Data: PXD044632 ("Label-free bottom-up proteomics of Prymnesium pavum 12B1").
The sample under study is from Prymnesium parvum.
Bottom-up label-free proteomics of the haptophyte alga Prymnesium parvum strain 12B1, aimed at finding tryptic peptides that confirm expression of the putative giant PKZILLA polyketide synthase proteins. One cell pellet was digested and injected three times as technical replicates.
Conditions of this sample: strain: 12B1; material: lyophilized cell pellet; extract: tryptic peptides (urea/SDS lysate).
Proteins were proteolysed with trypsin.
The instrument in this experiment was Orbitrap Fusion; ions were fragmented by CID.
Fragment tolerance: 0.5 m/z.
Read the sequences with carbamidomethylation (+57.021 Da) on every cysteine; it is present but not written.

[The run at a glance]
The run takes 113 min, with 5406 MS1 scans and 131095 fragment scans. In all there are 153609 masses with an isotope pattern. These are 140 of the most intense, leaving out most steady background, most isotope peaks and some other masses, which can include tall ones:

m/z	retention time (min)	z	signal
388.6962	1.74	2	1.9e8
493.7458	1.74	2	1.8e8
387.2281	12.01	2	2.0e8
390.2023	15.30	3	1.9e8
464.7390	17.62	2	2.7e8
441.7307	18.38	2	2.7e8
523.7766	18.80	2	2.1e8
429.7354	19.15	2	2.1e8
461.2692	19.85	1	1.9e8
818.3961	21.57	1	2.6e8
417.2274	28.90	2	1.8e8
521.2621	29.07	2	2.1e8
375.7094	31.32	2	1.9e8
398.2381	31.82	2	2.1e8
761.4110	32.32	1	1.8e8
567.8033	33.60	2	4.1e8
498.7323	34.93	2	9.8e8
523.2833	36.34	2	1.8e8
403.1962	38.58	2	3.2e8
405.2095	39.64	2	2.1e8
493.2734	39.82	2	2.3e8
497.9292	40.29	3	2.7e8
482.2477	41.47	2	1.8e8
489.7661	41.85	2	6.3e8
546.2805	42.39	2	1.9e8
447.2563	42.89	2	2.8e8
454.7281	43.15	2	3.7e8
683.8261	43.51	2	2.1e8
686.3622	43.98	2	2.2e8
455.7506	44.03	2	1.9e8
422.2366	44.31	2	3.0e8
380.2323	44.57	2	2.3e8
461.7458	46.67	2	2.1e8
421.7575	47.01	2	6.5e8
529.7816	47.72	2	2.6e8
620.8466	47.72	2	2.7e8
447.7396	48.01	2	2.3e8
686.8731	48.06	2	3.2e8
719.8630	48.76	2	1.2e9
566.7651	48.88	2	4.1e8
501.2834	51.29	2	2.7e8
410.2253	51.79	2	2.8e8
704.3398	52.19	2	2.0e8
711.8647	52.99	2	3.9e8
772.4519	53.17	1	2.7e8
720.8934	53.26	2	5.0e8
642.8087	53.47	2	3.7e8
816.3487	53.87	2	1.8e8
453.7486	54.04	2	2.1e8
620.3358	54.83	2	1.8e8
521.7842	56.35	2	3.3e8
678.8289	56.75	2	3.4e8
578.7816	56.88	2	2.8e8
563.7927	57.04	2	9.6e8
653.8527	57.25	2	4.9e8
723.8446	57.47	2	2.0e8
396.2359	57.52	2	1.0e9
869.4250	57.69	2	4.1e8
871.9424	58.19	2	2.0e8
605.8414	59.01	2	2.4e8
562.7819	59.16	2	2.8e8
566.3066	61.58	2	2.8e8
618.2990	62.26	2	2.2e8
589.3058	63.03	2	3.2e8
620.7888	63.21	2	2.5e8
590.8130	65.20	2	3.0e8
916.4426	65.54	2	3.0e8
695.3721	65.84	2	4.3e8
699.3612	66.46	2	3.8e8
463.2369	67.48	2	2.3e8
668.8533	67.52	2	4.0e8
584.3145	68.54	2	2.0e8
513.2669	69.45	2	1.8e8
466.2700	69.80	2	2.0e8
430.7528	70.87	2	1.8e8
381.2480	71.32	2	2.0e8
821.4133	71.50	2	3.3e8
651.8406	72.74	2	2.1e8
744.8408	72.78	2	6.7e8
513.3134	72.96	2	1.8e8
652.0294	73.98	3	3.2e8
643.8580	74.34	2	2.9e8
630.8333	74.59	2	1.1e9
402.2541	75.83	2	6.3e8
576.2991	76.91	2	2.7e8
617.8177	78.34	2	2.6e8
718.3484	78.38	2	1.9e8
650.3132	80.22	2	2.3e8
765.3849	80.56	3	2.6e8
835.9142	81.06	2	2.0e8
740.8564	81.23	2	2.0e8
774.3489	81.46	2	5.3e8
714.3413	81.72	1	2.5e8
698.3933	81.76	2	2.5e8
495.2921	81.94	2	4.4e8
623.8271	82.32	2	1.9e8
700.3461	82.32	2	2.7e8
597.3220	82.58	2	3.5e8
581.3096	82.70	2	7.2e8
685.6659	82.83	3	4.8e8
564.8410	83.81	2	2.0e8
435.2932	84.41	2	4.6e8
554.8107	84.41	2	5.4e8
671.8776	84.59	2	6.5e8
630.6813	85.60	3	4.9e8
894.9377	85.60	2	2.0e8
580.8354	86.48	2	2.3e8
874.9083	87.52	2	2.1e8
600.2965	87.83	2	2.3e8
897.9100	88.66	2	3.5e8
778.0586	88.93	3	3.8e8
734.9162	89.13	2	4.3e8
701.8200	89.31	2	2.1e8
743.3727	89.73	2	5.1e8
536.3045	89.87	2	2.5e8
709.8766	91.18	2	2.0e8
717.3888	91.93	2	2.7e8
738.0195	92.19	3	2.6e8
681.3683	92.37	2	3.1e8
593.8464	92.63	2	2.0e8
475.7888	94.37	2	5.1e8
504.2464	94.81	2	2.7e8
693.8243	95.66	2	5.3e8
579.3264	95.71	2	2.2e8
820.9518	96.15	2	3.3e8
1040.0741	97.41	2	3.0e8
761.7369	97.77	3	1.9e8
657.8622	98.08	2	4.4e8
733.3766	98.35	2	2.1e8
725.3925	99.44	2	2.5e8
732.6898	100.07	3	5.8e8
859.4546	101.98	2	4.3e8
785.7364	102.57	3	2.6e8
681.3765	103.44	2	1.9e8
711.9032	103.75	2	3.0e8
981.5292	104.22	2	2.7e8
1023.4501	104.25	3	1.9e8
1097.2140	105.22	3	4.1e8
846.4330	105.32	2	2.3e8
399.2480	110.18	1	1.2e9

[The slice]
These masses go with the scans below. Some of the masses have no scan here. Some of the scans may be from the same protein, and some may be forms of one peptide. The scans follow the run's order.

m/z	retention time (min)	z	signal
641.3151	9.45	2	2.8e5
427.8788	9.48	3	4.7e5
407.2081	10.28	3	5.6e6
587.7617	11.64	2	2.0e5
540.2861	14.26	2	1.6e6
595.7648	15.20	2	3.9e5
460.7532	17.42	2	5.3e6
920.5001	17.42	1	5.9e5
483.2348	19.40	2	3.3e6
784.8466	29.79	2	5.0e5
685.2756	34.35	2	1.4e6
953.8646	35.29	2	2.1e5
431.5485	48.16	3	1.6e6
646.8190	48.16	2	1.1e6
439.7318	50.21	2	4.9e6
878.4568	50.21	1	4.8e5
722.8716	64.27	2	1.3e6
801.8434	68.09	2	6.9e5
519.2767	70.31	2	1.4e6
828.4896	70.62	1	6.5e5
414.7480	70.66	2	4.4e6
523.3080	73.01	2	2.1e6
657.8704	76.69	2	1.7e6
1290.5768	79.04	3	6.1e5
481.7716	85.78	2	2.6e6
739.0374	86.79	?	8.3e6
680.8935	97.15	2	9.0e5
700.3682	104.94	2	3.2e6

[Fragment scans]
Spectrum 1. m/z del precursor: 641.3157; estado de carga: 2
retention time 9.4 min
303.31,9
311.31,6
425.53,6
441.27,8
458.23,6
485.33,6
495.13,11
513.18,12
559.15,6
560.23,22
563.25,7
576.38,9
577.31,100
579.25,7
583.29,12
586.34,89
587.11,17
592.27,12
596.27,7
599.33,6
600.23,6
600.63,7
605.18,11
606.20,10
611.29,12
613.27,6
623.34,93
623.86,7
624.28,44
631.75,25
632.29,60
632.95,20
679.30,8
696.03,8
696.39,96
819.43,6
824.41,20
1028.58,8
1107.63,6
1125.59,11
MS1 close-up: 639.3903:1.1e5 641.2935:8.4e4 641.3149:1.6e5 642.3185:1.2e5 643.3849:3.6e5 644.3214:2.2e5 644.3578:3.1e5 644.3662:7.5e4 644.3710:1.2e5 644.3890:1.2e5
Fragment ions:
y4 458.23
y6 586.34
y10 1028.58
y11 1125.59
b6 696.39
b8 824.41
y4-NH3 441.27
b6-NH3 679.30
precursor-H2O²⁺ 632.29
Sequences that fit:
#1 RPQAQDGAPGER [0.90]

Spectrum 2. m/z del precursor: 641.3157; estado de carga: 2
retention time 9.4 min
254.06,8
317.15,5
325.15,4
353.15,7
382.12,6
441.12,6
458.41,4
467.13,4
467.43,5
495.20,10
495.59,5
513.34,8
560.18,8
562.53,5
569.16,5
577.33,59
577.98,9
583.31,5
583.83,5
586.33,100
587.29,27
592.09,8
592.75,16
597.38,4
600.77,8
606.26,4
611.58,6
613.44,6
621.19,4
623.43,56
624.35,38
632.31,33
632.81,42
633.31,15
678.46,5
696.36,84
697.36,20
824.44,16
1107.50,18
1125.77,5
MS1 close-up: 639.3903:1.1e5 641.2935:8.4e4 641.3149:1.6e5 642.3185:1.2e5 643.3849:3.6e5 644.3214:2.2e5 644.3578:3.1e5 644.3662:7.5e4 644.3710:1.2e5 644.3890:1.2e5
The same precursor as scan 1 and at about the same time. Shared peaks include scan 1's b6, b8, y4 and y6.
Fragment ions:
y4 458.41
y6 586.33
b2 254.06
b3 382.12
b6 696.36
b8 824.44
b11 1107.50
y4-NH3 441.12
b6-H2O 678.46
precursor-H2O²⁺ 632.31
y6 13C 587.29
b6 13C 697.36
Sequences that fit:
#1 RPQAQDGAPGER [0.99]

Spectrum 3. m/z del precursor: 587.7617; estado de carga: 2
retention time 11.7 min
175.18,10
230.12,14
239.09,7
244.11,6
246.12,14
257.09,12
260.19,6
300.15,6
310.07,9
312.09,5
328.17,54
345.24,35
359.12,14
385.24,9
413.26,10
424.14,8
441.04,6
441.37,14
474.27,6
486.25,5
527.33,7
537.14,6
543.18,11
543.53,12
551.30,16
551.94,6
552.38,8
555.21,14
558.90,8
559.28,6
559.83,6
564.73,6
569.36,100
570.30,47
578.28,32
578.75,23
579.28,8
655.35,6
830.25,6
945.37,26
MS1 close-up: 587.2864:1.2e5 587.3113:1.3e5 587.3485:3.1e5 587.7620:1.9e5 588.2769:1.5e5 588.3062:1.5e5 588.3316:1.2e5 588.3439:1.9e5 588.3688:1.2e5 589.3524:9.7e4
Fragment ions:
y2 230.12
y3 345.24
b4 486.25
b7 830.25
b8 945.37
y3-NH3 328.17
b5-H2O 555.21
precursor-H2O²⁺ 578.28
Sequences that fit:
#1 LKDESEQDPN [0.60]

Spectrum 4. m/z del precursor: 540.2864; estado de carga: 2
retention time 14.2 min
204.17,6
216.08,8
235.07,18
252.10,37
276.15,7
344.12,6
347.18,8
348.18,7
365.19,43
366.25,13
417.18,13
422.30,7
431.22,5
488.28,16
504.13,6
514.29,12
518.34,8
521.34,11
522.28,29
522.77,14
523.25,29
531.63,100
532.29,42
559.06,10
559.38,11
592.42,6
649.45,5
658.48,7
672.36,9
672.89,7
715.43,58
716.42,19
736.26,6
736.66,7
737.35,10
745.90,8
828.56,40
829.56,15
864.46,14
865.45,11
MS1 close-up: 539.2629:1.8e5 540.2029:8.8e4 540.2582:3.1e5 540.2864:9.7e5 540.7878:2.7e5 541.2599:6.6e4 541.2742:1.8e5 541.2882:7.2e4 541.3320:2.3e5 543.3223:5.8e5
Fragment ions:
y5 417.18
y6 488.28
y7 559.38
y8 658.48
y9 715.43
y10 828.56
b2 252.10
b3 365.19
b4 422.30
b5 521.34
b6 592.42
b2-NH3 235.07
b3-H2O 347.18
b5-NH3 504.13
precursor-H2O²⁺ 531.63
b3 13C 366.25
y9 13C 716.42
y10 13C 829.56
Sequences that fit:
#1 NHLGVAAGGGAR [0.99]

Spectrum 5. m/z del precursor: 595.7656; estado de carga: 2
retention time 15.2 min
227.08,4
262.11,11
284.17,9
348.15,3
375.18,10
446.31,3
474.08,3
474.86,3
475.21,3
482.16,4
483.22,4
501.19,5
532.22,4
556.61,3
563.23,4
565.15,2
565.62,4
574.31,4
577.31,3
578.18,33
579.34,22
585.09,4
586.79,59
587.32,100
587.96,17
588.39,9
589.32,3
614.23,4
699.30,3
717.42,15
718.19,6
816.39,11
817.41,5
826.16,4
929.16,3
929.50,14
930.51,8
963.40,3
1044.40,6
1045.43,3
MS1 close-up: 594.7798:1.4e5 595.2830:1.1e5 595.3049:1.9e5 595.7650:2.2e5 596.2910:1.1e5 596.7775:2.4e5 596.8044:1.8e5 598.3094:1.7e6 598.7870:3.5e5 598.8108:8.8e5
Fragment ions:
y2 284.17
y4 501.19
y6 717.42
y7 816.39
y8 929.50
b2 262.11
b3 375.18
b9 1044.40
y4-H2O 483.22
y6-H2O 699.30
a4 446.31
precursor-H2O²⁺ 586.79
y7 13C 817.41
y8 13C 930.51
b9 13C 1045.43
Sequences that fit:
#1 TCLVESGCHK [0.99]

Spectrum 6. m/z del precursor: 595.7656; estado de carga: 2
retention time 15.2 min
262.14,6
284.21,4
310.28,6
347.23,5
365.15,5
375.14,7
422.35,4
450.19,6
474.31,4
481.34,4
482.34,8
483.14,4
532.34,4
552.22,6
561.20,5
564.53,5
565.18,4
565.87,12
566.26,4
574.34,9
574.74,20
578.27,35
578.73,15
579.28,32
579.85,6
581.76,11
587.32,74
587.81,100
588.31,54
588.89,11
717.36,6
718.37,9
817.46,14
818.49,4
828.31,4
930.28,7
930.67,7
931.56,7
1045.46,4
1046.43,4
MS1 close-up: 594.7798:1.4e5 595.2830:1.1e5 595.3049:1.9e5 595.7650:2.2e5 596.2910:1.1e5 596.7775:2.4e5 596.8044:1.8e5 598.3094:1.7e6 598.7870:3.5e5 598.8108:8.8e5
The same precursor as scan 5 and at about the same time. Recurring here: that scan's b2, b3, y2 and y6.
Fragment ions:
y2 284.21
y5 588.31
y6 717.36
b2 262.14
b3 375.14
b4 474.31
a3 347.23
Sequences that fit:
#1 TCLVESGCHK [0.95]

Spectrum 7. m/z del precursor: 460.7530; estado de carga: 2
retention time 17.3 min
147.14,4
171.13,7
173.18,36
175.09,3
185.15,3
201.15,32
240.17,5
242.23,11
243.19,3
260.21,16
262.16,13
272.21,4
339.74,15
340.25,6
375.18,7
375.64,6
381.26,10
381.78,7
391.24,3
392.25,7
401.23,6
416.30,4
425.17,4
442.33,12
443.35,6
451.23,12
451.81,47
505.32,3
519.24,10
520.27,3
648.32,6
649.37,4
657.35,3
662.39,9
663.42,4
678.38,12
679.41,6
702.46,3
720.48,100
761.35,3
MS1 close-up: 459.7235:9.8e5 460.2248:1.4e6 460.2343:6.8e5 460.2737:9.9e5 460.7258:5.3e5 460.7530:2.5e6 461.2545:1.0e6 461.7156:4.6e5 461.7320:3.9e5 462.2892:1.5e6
Fragment ions:
y1 147.14
y4 392.25
y5 505.32
y7 720.48
b2 201.15
b4 416.30
y4-NH3 375.18
y7-H2O 702.46
a2 173.18
a3 260.21
precursor-H2O²⁺ 451.81
Sequences that fit:
#1 TVSQLSTGK [0.95]

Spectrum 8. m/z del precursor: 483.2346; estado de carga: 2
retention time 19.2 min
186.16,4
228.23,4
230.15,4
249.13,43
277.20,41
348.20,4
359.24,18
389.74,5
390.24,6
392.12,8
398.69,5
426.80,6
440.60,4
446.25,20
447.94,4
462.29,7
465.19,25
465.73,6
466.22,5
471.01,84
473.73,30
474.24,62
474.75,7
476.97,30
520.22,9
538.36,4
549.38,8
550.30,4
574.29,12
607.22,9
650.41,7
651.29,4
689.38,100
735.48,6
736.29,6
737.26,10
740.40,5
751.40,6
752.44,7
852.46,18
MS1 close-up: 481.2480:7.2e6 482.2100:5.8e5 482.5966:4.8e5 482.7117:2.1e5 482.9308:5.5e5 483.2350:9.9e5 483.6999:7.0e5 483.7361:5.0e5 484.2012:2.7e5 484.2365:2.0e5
Fragment ions:
y3 359.24
y4 446.25
y5 574.29
y6 689.38
y7 852.46
y7²⁺ 426.80
b2 277.20
b3 392.12
b4 520.22
b5 607.22
a2 249.13
precursor-H2O²⁺ 474.24
Sequences that fit:
#1 IYDQSPSR [0.99]

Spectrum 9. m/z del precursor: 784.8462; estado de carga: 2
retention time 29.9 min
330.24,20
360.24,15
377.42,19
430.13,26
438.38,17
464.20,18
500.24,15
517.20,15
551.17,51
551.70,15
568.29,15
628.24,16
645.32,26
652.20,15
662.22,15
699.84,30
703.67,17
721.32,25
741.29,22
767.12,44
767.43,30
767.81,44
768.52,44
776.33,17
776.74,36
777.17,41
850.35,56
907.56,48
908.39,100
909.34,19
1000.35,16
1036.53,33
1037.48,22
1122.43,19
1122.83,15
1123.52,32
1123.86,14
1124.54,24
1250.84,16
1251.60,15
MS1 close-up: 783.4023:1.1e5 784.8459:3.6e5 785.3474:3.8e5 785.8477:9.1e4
Fragment ions:
y4 464.20
y5 551.17
y6 652.20
y8 850.35
y9 907.56
y11 1122.43
b7 662.22
b5-NH3 430.13
b6-NH3 517.20
b7-NH3 645.32
b11-H2O 1000.35
precursor-NH3²⁺ 776.74
Sequences that fit:
#1 GNFGASQGPTTSSSDR [0.99]

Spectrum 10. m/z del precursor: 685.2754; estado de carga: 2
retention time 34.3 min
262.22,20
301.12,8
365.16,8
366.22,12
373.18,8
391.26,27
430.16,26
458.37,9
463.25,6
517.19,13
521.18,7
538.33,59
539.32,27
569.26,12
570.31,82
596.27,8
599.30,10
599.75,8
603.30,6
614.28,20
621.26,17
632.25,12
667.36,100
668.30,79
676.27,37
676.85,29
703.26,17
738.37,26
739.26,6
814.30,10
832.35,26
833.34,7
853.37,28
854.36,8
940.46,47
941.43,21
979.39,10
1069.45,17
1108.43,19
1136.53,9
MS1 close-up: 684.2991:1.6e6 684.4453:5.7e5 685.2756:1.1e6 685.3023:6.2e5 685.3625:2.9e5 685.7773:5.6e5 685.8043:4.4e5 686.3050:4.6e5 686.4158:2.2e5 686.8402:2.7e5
Fragment ions:
y2 262.22
y3 391.26
y4 538.33
y5 667.36
y6 738.37
y7 853.37
y8 940.46
y9 1069.45
y10²⁺ 599.30
b3 301.12
b4 430.16
b5 517.19
b6 632.25
b7 703.26
b8 832.35
b9 979.39
b10 1108.43
y3-H2O 373.18
y4-NH3 521.18
b6-H2O 614.28
b8-H2O 814.30
precursor-H2O²⁺ 676.27
y4 13C 539.32
y6 13C 739.26
b8 13C 833.34
y7 13C 854.36
y8 13C 941.43
Sequences that fit:
#1 GDQESDAEFESR [0.99]

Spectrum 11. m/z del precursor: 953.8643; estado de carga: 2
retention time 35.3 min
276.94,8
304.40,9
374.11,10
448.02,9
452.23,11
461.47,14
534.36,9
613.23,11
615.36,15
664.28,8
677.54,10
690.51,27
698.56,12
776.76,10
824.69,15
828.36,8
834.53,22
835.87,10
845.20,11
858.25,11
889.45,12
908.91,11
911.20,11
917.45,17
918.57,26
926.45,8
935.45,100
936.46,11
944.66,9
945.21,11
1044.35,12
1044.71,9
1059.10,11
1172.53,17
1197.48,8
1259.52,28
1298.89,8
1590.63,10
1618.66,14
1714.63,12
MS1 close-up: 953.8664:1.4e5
Fragment ions:
y3 452.23
y4 615.36
y6 858.25
y8 1044.35
y9 1172.53
y10 1259.52
y13 1590.63
b14 1618.66
b8-H2O 845.20
b15-H2O 1714.63
precursor-H2O²⁺ 945.21
Sequences that fit:
#1 NSDESDSQGENEYYNR [0.99]

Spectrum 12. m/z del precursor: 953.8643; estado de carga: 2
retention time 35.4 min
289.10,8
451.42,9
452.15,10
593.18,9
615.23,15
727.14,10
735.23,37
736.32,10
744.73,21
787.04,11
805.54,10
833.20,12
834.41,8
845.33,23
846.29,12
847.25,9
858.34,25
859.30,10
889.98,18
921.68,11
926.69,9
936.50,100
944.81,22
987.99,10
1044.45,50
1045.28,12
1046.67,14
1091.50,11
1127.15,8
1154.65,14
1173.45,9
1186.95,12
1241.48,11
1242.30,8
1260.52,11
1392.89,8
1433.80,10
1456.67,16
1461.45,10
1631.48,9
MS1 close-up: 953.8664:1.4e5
Same precursor as scan 11 and at about the same time. Shared peaks include that scan's y3, y4, y6 and y8.
Fragment ions:
y3 452.15
y4 615.23
y6 858.34
y8 1044.45
y12 1461.45
b7 735.23
y10-H2O 1241.48
y13-H2O²⁺ 787.04
b8-H2O 845.33
a3 or y2 289.10
precursor-H2O²⁺ 944.81
b7 13C 736.32
y6 13C 859.30
y8 13C 1045.28
y10-H2O 13C 1242.30
Sequences that fit:
#1 NSDESDSQGENEYYNR [0.99]

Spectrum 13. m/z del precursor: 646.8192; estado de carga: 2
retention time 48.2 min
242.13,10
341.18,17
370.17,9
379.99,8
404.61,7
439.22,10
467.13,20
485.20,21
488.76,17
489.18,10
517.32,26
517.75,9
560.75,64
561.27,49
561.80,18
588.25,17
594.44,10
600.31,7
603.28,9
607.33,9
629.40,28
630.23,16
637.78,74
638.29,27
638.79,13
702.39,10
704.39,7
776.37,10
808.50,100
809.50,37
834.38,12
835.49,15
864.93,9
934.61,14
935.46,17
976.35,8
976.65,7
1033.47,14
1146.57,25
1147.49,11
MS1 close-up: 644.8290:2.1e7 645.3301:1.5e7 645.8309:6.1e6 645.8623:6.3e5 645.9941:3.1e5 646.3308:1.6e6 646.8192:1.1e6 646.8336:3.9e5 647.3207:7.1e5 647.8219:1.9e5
Fragment ions:
y4 517.32
y7 808.50
y7²⁺ 404.61
y9 976.35
y9²⁺ 488.76
y11²⁺ 560.75
b6 485.20
b9 776.37
b12 1146.57
b3-H2O 242.13
b6-H2O 467.13
b11 or y10 1033.47
precursor-H2O²⁺ 637.78
y7 13C 809.50
b12 13C 1147.49
Sequences that fit:
#1 GDSGPAPGHWAIK [0.99]

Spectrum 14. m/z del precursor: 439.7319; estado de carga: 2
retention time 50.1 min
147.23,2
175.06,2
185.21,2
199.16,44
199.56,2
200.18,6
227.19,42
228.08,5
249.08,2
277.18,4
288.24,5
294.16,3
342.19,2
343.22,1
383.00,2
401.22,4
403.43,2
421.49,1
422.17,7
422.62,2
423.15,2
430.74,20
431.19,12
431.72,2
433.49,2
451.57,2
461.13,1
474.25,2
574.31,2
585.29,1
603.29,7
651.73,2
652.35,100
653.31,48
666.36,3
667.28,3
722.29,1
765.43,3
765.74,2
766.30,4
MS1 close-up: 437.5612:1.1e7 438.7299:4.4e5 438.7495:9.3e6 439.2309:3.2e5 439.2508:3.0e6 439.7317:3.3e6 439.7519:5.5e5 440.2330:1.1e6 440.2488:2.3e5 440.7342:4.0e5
Fragment ions:
y2 294.16
y3 422.17
y5 652.35
y6 765.43
b2 227.19
y2-NH3 277.18
a2 199.16
precursor-H2O²⁺ 430.74
y5 13C 653.31
Sequences that fit:
#1 LIDDQFK [0.99]

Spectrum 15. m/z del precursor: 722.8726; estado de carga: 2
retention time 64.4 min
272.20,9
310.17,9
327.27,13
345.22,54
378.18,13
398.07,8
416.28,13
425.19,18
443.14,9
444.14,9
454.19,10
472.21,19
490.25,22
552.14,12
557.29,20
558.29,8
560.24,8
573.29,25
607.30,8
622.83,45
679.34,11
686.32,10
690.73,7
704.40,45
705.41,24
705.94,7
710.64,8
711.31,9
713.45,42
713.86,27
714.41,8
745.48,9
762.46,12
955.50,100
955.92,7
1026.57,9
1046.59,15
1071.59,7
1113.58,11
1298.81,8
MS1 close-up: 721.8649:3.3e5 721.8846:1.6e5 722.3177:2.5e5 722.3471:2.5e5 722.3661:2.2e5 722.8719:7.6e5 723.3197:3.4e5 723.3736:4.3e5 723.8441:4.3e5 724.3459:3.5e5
Fragment ions:
y5 560.24
y7 745.48
y9 955.50
y10 1026.57
y11 1113.58
y11²⁺ 557.29
y12²⁺ 622.83
b5 490.25
b13 1298.81
b5-H2O 472.21
precursor-H2O²⁺ 713.45
Sequences that fit:
#1 TVMSAPIGQNLDAK [0.99]

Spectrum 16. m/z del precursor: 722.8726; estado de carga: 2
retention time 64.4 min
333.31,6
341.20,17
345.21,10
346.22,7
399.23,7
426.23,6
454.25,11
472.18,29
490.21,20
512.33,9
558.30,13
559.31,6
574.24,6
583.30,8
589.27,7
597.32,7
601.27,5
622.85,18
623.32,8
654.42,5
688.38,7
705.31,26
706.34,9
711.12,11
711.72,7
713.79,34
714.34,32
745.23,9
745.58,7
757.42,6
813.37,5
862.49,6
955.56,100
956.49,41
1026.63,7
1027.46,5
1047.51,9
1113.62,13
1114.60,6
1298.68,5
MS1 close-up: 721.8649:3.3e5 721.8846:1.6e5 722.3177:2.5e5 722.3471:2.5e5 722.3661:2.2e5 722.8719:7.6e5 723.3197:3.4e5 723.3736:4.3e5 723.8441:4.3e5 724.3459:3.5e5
The same precursor as scan 15 and at about the same time. Shared peaks include that scan's b5, b13, y7, y9, y10, y11 and y12²⁺.
Fragment ions:
y3 333.31
y6 688.38
y7 745.23
y9 955.56
y10 1026.63
y11 1113.62
y12²⁺ 622.85
b5 490.21
b8 757.42
b13 1298.68
b5-H2O 472.18
precursor-H2O²⁺ 713.79
y9 13C 956.49
y10 13C 1027.46
y11 13C 1114.60
Sequences that fit:
#1 TVMSAPIGQNLDAK [0.99]

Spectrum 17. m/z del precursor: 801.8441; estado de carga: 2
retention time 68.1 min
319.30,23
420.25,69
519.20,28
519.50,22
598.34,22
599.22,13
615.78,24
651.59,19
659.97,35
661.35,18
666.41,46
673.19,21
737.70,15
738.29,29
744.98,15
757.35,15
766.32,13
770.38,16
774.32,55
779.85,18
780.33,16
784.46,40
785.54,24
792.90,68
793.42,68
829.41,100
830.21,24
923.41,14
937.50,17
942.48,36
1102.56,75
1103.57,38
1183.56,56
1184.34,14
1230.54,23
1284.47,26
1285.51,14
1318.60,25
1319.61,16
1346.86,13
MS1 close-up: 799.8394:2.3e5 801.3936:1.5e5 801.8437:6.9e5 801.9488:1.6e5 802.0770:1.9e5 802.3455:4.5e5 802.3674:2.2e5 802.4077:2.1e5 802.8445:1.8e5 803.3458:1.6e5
Fragment ions:
y3 319.30
y4 420.25
y5 519.20
y6 666.41
y7 829.41
y8 942.48
y9 1102.56
y10 1230.54
y10²⁺ 615.78
y11²⁺ 651.59
b6 661.35
b7 774.32
b8 937.50
b10 1183.56
b11 1284.47
b7-NH3 757.35
precursor-H2O²⁺ 792.90
y9 13C 1103.57
b11 13C 1285.51
Sequences that fit:
#1 GDEAQCIYM[Oxidation]VTSGR [0.99]

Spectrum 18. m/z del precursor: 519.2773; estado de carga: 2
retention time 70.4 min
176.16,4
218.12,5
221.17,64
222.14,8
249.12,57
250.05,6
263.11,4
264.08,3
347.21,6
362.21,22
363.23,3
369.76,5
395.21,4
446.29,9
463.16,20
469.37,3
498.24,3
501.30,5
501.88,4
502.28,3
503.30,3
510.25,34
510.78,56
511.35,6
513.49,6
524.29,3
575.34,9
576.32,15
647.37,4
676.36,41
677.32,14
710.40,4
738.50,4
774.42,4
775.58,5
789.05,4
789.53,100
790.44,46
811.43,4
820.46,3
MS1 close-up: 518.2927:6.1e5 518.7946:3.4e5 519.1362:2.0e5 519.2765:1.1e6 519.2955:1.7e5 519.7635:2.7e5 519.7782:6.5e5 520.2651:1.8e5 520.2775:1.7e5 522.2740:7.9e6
Fragment ions:
y2 218.12
y3 347.21
y4 446.29
y5 575.34
y6 676.36
y7 789.53
y7²⁺ 395.21
b2 249.12
b3 362.21
b4 463.16
b7 820.46
a2 221.17
precursor-H2O²⁺ 510.25
b3 13C 363.23
y6 13C 677.32
y7 13C 790.44
Sequences that fit:
#1 TFLTEVEAK [0.99]

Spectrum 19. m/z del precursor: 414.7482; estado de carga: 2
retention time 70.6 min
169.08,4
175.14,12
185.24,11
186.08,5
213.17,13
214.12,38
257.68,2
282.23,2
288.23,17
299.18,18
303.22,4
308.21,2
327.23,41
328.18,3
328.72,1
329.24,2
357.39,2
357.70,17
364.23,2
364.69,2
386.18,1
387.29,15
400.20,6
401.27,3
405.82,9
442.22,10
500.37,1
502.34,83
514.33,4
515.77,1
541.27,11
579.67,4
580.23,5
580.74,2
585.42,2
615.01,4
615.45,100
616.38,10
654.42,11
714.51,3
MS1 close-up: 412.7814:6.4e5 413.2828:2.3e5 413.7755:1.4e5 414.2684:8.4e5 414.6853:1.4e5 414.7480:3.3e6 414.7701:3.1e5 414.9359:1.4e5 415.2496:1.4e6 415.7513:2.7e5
Fragment ions:
y1 175.14
y2 288.23
y3 387.29
y4 502.34
y5 615.45
y5²⁺ 308.21
y6 714.51
y6²⁺ 357.70
b3 214.12
b4 327.23
b5 442.22
b6 541.27
b7 654.42
a4 or y5-H2O²⁺ 299.18
precursor-H2O²⁺ 405.82
y5 13C 616.38
Sequences that fit:
#1 GGVLDVIR [0.99]

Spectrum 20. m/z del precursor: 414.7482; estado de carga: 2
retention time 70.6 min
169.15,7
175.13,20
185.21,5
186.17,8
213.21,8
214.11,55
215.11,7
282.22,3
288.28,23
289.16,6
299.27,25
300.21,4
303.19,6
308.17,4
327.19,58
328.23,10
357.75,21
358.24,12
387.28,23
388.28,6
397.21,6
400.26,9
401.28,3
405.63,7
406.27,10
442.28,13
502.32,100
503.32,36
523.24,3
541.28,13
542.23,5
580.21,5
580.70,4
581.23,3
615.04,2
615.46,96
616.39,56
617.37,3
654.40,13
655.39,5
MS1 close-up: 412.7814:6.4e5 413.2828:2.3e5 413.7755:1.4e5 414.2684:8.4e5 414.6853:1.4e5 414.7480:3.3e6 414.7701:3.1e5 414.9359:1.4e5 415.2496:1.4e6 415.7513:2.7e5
The same precursor as scan 19 and at about the same time. The peaks in common include scan 19's b7, y1, y2, y3, y4, y5, y5²⁺ and y6²⁺.
Fragment ions:
y1 175.13
y2 288.28
y3 387.28
y4 502.32
y5 615.46
y5²⁺ 308.17
y6²⁺ 357.75
b3 214.11
b4 327.19
b5 442.28
b6 541.28
b7 654.40
b6-H2O 523.24
a3 186.17
a4 or y5-H2O²⁺ 299.27
y3 13C 388.28
y4 13C 503.32
b6 13C 542.23
b7 13C 655.39
Sequences that fit:
#1 GGVLDVIR [0.99]

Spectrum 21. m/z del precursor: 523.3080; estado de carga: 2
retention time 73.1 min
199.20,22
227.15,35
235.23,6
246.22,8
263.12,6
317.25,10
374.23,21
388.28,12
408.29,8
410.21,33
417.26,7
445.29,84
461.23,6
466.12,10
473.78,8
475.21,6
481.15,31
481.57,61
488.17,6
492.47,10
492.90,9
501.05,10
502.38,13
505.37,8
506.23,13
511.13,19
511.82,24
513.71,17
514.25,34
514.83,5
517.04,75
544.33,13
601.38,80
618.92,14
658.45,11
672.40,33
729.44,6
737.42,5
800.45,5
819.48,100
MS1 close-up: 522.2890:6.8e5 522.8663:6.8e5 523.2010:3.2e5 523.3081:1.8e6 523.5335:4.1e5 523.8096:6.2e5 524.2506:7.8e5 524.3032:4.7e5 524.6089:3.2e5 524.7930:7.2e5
Fragment ions:
y2 246.22
y3 317.25
y4 388.28
y6 544.33
y7 601.38
y8 672.40
y9 819.48
y9²⁺ 410.21
b2 227.15
b3 374.23
b5 502.38
b7 658.45
b8 729.44
b9 800.45
a2 199.20
a4 417.26
y5 or b4 445.29
precursor-H2O²⁺ 514.25
Sequences that fit:
#1 LIFAGVGAAAR [0.99]

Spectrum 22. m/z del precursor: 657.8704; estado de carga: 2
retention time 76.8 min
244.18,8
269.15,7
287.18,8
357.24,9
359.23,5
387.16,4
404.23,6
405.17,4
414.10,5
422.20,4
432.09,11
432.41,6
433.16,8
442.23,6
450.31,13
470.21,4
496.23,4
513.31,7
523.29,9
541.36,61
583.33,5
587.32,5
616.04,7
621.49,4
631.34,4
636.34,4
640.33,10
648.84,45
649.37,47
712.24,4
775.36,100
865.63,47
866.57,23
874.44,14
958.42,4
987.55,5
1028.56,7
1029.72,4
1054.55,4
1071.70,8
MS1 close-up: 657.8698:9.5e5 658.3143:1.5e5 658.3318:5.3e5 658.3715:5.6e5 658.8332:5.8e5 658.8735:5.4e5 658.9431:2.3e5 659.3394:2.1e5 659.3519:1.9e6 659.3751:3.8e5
Fragment ions:
y2 244.18
y3 357.24
y4 470.21
y5 583.33
y8 865.63
y9 1028.56
b3 287.18
b4 450.31
b9 958.42
b10 1071.70
b3-H2O 269.15
b4-H2O 432.09
b10-NH3 1054.55
a4 422.20
precursor-H2O²⁺ 649.37
y8 13C 866.57
y9 13C 1029.72
Sequences that fit:
#1 ANTYPNAIILPK [0.99]

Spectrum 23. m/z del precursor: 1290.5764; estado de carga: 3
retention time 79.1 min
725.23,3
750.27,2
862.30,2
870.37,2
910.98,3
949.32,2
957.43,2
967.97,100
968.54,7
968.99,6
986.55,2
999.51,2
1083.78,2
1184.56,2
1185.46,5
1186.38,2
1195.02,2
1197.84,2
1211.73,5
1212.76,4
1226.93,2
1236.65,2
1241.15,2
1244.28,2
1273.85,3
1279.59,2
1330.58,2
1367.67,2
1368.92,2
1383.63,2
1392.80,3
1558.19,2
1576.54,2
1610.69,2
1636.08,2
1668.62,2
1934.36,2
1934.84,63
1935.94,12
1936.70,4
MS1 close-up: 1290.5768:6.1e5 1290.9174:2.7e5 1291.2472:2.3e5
Fragment ions: no assignments
Sequences that fit: unassigned

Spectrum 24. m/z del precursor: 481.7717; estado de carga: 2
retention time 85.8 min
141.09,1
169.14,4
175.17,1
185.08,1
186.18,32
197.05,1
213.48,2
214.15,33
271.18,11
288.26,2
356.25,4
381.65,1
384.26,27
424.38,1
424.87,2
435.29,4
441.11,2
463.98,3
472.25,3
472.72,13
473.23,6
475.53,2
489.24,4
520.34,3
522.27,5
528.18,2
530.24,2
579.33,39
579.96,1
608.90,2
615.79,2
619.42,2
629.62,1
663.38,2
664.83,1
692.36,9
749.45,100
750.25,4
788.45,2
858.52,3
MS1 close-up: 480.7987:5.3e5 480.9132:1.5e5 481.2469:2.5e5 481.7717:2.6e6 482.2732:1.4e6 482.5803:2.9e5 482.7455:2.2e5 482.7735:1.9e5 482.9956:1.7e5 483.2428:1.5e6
Fragment ions:
y1 175.17
y2 288.26
y3 435.29
y4 522.27
y5 579.33
y6 692.36
y7 749.45
b2 214.15
b3 271.18
b4 384.26
b8 788.45
a2 186.18
a4 356.25
precursor-H2O²⁺ 472.72
y7 13C 750.25
Sequences that fit:
#1 NVGLGSFLR [0.99]

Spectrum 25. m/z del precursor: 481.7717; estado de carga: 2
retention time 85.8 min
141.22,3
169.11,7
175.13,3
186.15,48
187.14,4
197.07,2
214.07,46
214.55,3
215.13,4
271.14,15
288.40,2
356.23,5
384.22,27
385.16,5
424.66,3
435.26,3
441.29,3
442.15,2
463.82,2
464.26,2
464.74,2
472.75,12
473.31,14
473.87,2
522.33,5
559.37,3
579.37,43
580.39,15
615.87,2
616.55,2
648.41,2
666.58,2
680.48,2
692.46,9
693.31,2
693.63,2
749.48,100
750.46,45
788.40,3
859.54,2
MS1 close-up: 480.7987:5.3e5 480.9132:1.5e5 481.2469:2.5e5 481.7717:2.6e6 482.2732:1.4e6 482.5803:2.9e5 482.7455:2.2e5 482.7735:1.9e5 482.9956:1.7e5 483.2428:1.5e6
Same precursor as scan 24 and at about the same time. The peaks in common include scan 24's b8, y1, y2, y3, y4, y5, y6 and y7.
Fragment ions:
y1 175.13
y2 288.40
y3 435.26
y4 522.33
y5 579.37
y6 692.46
y7 749.48
b2 214.07
b3 271.14
b4 384.22
b5 441.29
b8 788.40
b2-NH3 197.07
a2 186.15
a4 356.23
precursor-H2O²⁺ 472.75
b4 13C 385.16
y5 13C 580.39
y6 13C 693.31
y7 13C 750.46
Sequences that fit:
#1 NVGLGSFLR [0.99]

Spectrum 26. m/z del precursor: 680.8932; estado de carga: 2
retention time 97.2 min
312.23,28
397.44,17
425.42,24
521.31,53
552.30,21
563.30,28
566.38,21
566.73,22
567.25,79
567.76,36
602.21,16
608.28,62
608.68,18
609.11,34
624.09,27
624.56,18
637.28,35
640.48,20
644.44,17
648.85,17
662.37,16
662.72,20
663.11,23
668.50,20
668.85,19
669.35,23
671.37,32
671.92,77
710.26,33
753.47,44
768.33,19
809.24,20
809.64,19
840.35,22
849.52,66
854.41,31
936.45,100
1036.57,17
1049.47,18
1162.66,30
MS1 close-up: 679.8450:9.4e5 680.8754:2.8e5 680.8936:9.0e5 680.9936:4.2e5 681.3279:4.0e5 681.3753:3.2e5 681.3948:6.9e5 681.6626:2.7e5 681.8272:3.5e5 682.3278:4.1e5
Fragment ions:
y4 521.31
y5 608.28
y8 849.52
y9 936.45
y10 1049.47
y11 1162.66
b3 312.23
b7 640.48
b8 753.47
b11-H2O 1036.57
b4 or y8²⁺ 425.42
precursor-H2O²⁺ 671.92
Sequences that fit:
#1 VVLLSGALSTLCK [0.99]

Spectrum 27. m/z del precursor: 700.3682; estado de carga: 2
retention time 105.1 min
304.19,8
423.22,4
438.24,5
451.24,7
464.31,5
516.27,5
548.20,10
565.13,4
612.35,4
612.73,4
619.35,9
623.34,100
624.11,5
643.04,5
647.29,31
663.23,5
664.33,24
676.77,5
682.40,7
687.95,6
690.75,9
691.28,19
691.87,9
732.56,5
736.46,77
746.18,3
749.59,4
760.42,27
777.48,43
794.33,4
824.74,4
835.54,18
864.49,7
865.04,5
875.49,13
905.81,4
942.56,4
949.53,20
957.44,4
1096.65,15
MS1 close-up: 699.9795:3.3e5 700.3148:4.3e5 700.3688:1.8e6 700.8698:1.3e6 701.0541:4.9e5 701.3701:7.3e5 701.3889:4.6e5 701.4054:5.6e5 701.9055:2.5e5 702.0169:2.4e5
Fragment ions:
y5 623.34
y6 736.46
y7 835.54
y8 949.53
y9 1096.65
b3 304.19
b4 451.24
b6 664.33
b7 777.48
b5-NH3 548.20
b6-NH3 647.29
b7-NH3 760.42
a4 423.22
precursor-H2O²⁺ 691.28
Sequences that fit:
#1 FGVFNVIPSTYR [0.90]

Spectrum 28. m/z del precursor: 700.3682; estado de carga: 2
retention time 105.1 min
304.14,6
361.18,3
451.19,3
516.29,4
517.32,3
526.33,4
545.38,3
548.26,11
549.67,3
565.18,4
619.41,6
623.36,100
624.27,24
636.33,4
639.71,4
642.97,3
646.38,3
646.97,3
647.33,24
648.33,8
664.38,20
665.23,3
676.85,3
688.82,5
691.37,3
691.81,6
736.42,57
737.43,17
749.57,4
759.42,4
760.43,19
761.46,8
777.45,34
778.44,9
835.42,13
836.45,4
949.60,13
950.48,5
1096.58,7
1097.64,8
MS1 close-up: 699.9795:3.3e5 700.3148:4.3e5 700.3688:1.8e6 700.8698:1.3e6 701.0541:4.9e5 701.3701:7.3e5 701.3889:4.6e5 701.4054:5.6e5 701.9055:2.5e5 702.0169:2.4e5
Same precursor as scan 27 and at about the same time. Shared peaks include that scan's b4, b6, b7, y5, y6, y7, y8 and y9.
Fragment ions:
y4 526.33
y5 623.36
y6 736.42
y7 835.42
y8 949.60
y9 1096.58
b3 304.14
b4 451.19
b5 565.18
b6 664.38
b7 777.45
b5-NH3 548.26
b6-H2O 646.38
b6-NH3 647.33
b7-H2O 759.42
b7-NH3 760.43
a6 636.33
precursor-H2O²⁺ 691.37
y5 13C 624.27
b6-NH3 13C 648.33
b6 13C 665.23
y6 13C 737.43
b7-NH3 13C 761.46
b7 13C 778.44
y7 13C 836.45
y8 13C 950.48
Sequences that fit:
#1 FGVFNVIPSTYR [0.99]

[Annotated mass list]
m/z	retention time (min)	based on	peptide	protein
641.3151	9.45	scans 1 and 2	RPQAQDGAPGER	SecA DEAD-like N-terminal domain-containing protein (A0AB34K7A2)
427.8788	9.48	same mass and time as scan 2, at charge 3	RPQAQDGAPGER	SecA DEAD-like N-terminal domain-containing protein (A0AB34K7A2)
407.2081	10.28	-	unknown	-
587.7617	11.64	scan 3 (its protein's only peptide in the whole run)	LKDESEQDPN (uncertain)	Apple domain-containing protein (A0AB34J2Y8), if the peptide is right (rests on one peptide)
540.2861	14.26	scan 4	NHLGVAAGGGAR	Alpha-L-arabinofuranosidase B catalytic domain-containing protein (A0AB34IRQ4)
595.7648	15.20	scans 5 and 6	TCLVESGCHK	Uncharacterized protein (A0AB34IDM3)
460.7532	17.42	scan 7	TVSQLSTGK	Uncharacterized protein (A0AB34K992)
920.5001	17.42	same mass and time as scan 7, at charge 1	TVSQLSTGK	Uncharacterized protein (A0AB34K992)
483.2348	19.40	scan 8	IYDQSPSR	Alpha-L-arabinofuranosidase B catalytic domain-containing protein (A0AB34IRQ4)
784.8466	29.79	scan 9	GNFGASQGPTTSSSDR	SecA DEAD-like N-terminal domain-containing protein (A0AB34K7A2)
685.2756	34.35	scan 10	GDQESDAEFESR	FACT complex subunit (A0AB34IUC8)
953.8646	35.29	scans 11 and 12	NSDESDSQGENEYYNR	SecA DEAD-like N-terminal domain-containing protein (A0AB34K7A2)
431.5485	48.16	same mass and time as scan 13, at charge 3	GDSGPAPGHWAIK	Alpha-L-arabinofuranosidase B catalytic domain-containing protein (A0AB34IRQ4)
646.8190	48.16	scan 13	GDSGPAPGHWAIK	Alpha-L-arabinofuranosidase B catalytic domain-containing protein (A0AB34IRQ4)
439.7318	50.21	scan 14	LIDDQFK	Uncharacterized protein (A0AB34K992)
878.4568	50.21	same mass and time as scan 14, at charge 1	LIDDQFK	Uncharacterized protein (A0AB34K992)
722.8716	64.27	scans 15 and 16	TVMSAPIGQNLDAK	Sugar phosphate transporter domain-containing protein (A0AB34K8F0)
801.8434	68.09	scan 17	GDEAQCIYM[Oxidation]VTSGR	Alpha-L-arabinofuranosidase B catalytic domain-containing protein (A0AB34IRQ4)
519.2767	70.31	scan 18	TFLTEVEAK	Uncharacterized protein (A0AB34IDM3)
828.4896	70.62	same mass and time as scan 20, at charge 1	GGVLDVIR	Uncharacterized protein (A0AB34K992)
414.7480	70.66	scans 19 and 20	GGVLDVIR	Uncharacterized protein (A0AB34K992)
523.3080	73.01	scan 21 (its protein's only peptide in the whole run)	LIFAGVGAAAR	Sugar transporter SWEET1 (A0AB34IPE2) (rests on one peptide)
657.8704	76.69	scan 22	ANTYPNAIILPK	FACT complex subunit (A0AB34IUC8)
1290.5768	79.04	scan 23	unknown	-
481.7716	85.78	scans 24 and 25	NVGLGSFLR	Sugar phosphate transporter domain-containing protein (A0AB34K8F0)
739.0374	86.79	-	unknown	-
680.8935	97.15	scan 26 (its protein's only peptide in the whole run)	VVLLSGALSTLCK	Protein RFT1 homolog (A0AB34IC45) (rests on one peptide)
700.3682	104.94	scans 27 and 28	FGVFNVIPSTYR	Uncharacterized protein (A0AB34K992)

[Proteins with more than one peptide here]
- Scans 1, 2, 9, 11 and 12: 3 peptides of SecA DEAD-like N-terminal domain-containing protein (AB1Y20_000236, A0AB34K7A2). These scans cover residues 133-144, 1731-1746 and 2016-2031 of its 3089 residues.
- Scans 4, 8, 13 and 17: 4 peptides of Alpha-L-arabinofuranosidase B catalytic domain-containing protein (AB1Y20_008860, A0AB34IRQ4). These scans cover residues 91-110, 153-166 and 246-258 of its 341 residues.
- Scans 5, 6 and 18: 2 peptides of Uncharacterized protein (AB1Y20_014426, A0AB34IDM3). These scans cover residues 169-177 and 329-338 of its 363 residues.
- Scans 7, 14, 19, 20, 27 and 28: 4 peptides of Uncharacterized protein (AB1Y20_000007, A0AB34K992). These scans cover residues 36-52, 132-138 and 182-193 of its 309 residues.
- Scans 10 and 22: 2 peptides of FACT complex subunit (AB1Y20_007226, A0AB34IUC8). These scans cover residues 138-161 of its 421 residues.
- Scans 15, 16, 24 and 25: 2 peptides of Sugar phosphate transporter domain-containing protein (AB1Y20_000483, A0AB34K8F0). These scans cover residues 255-268 and 304-312 of its 402 residues.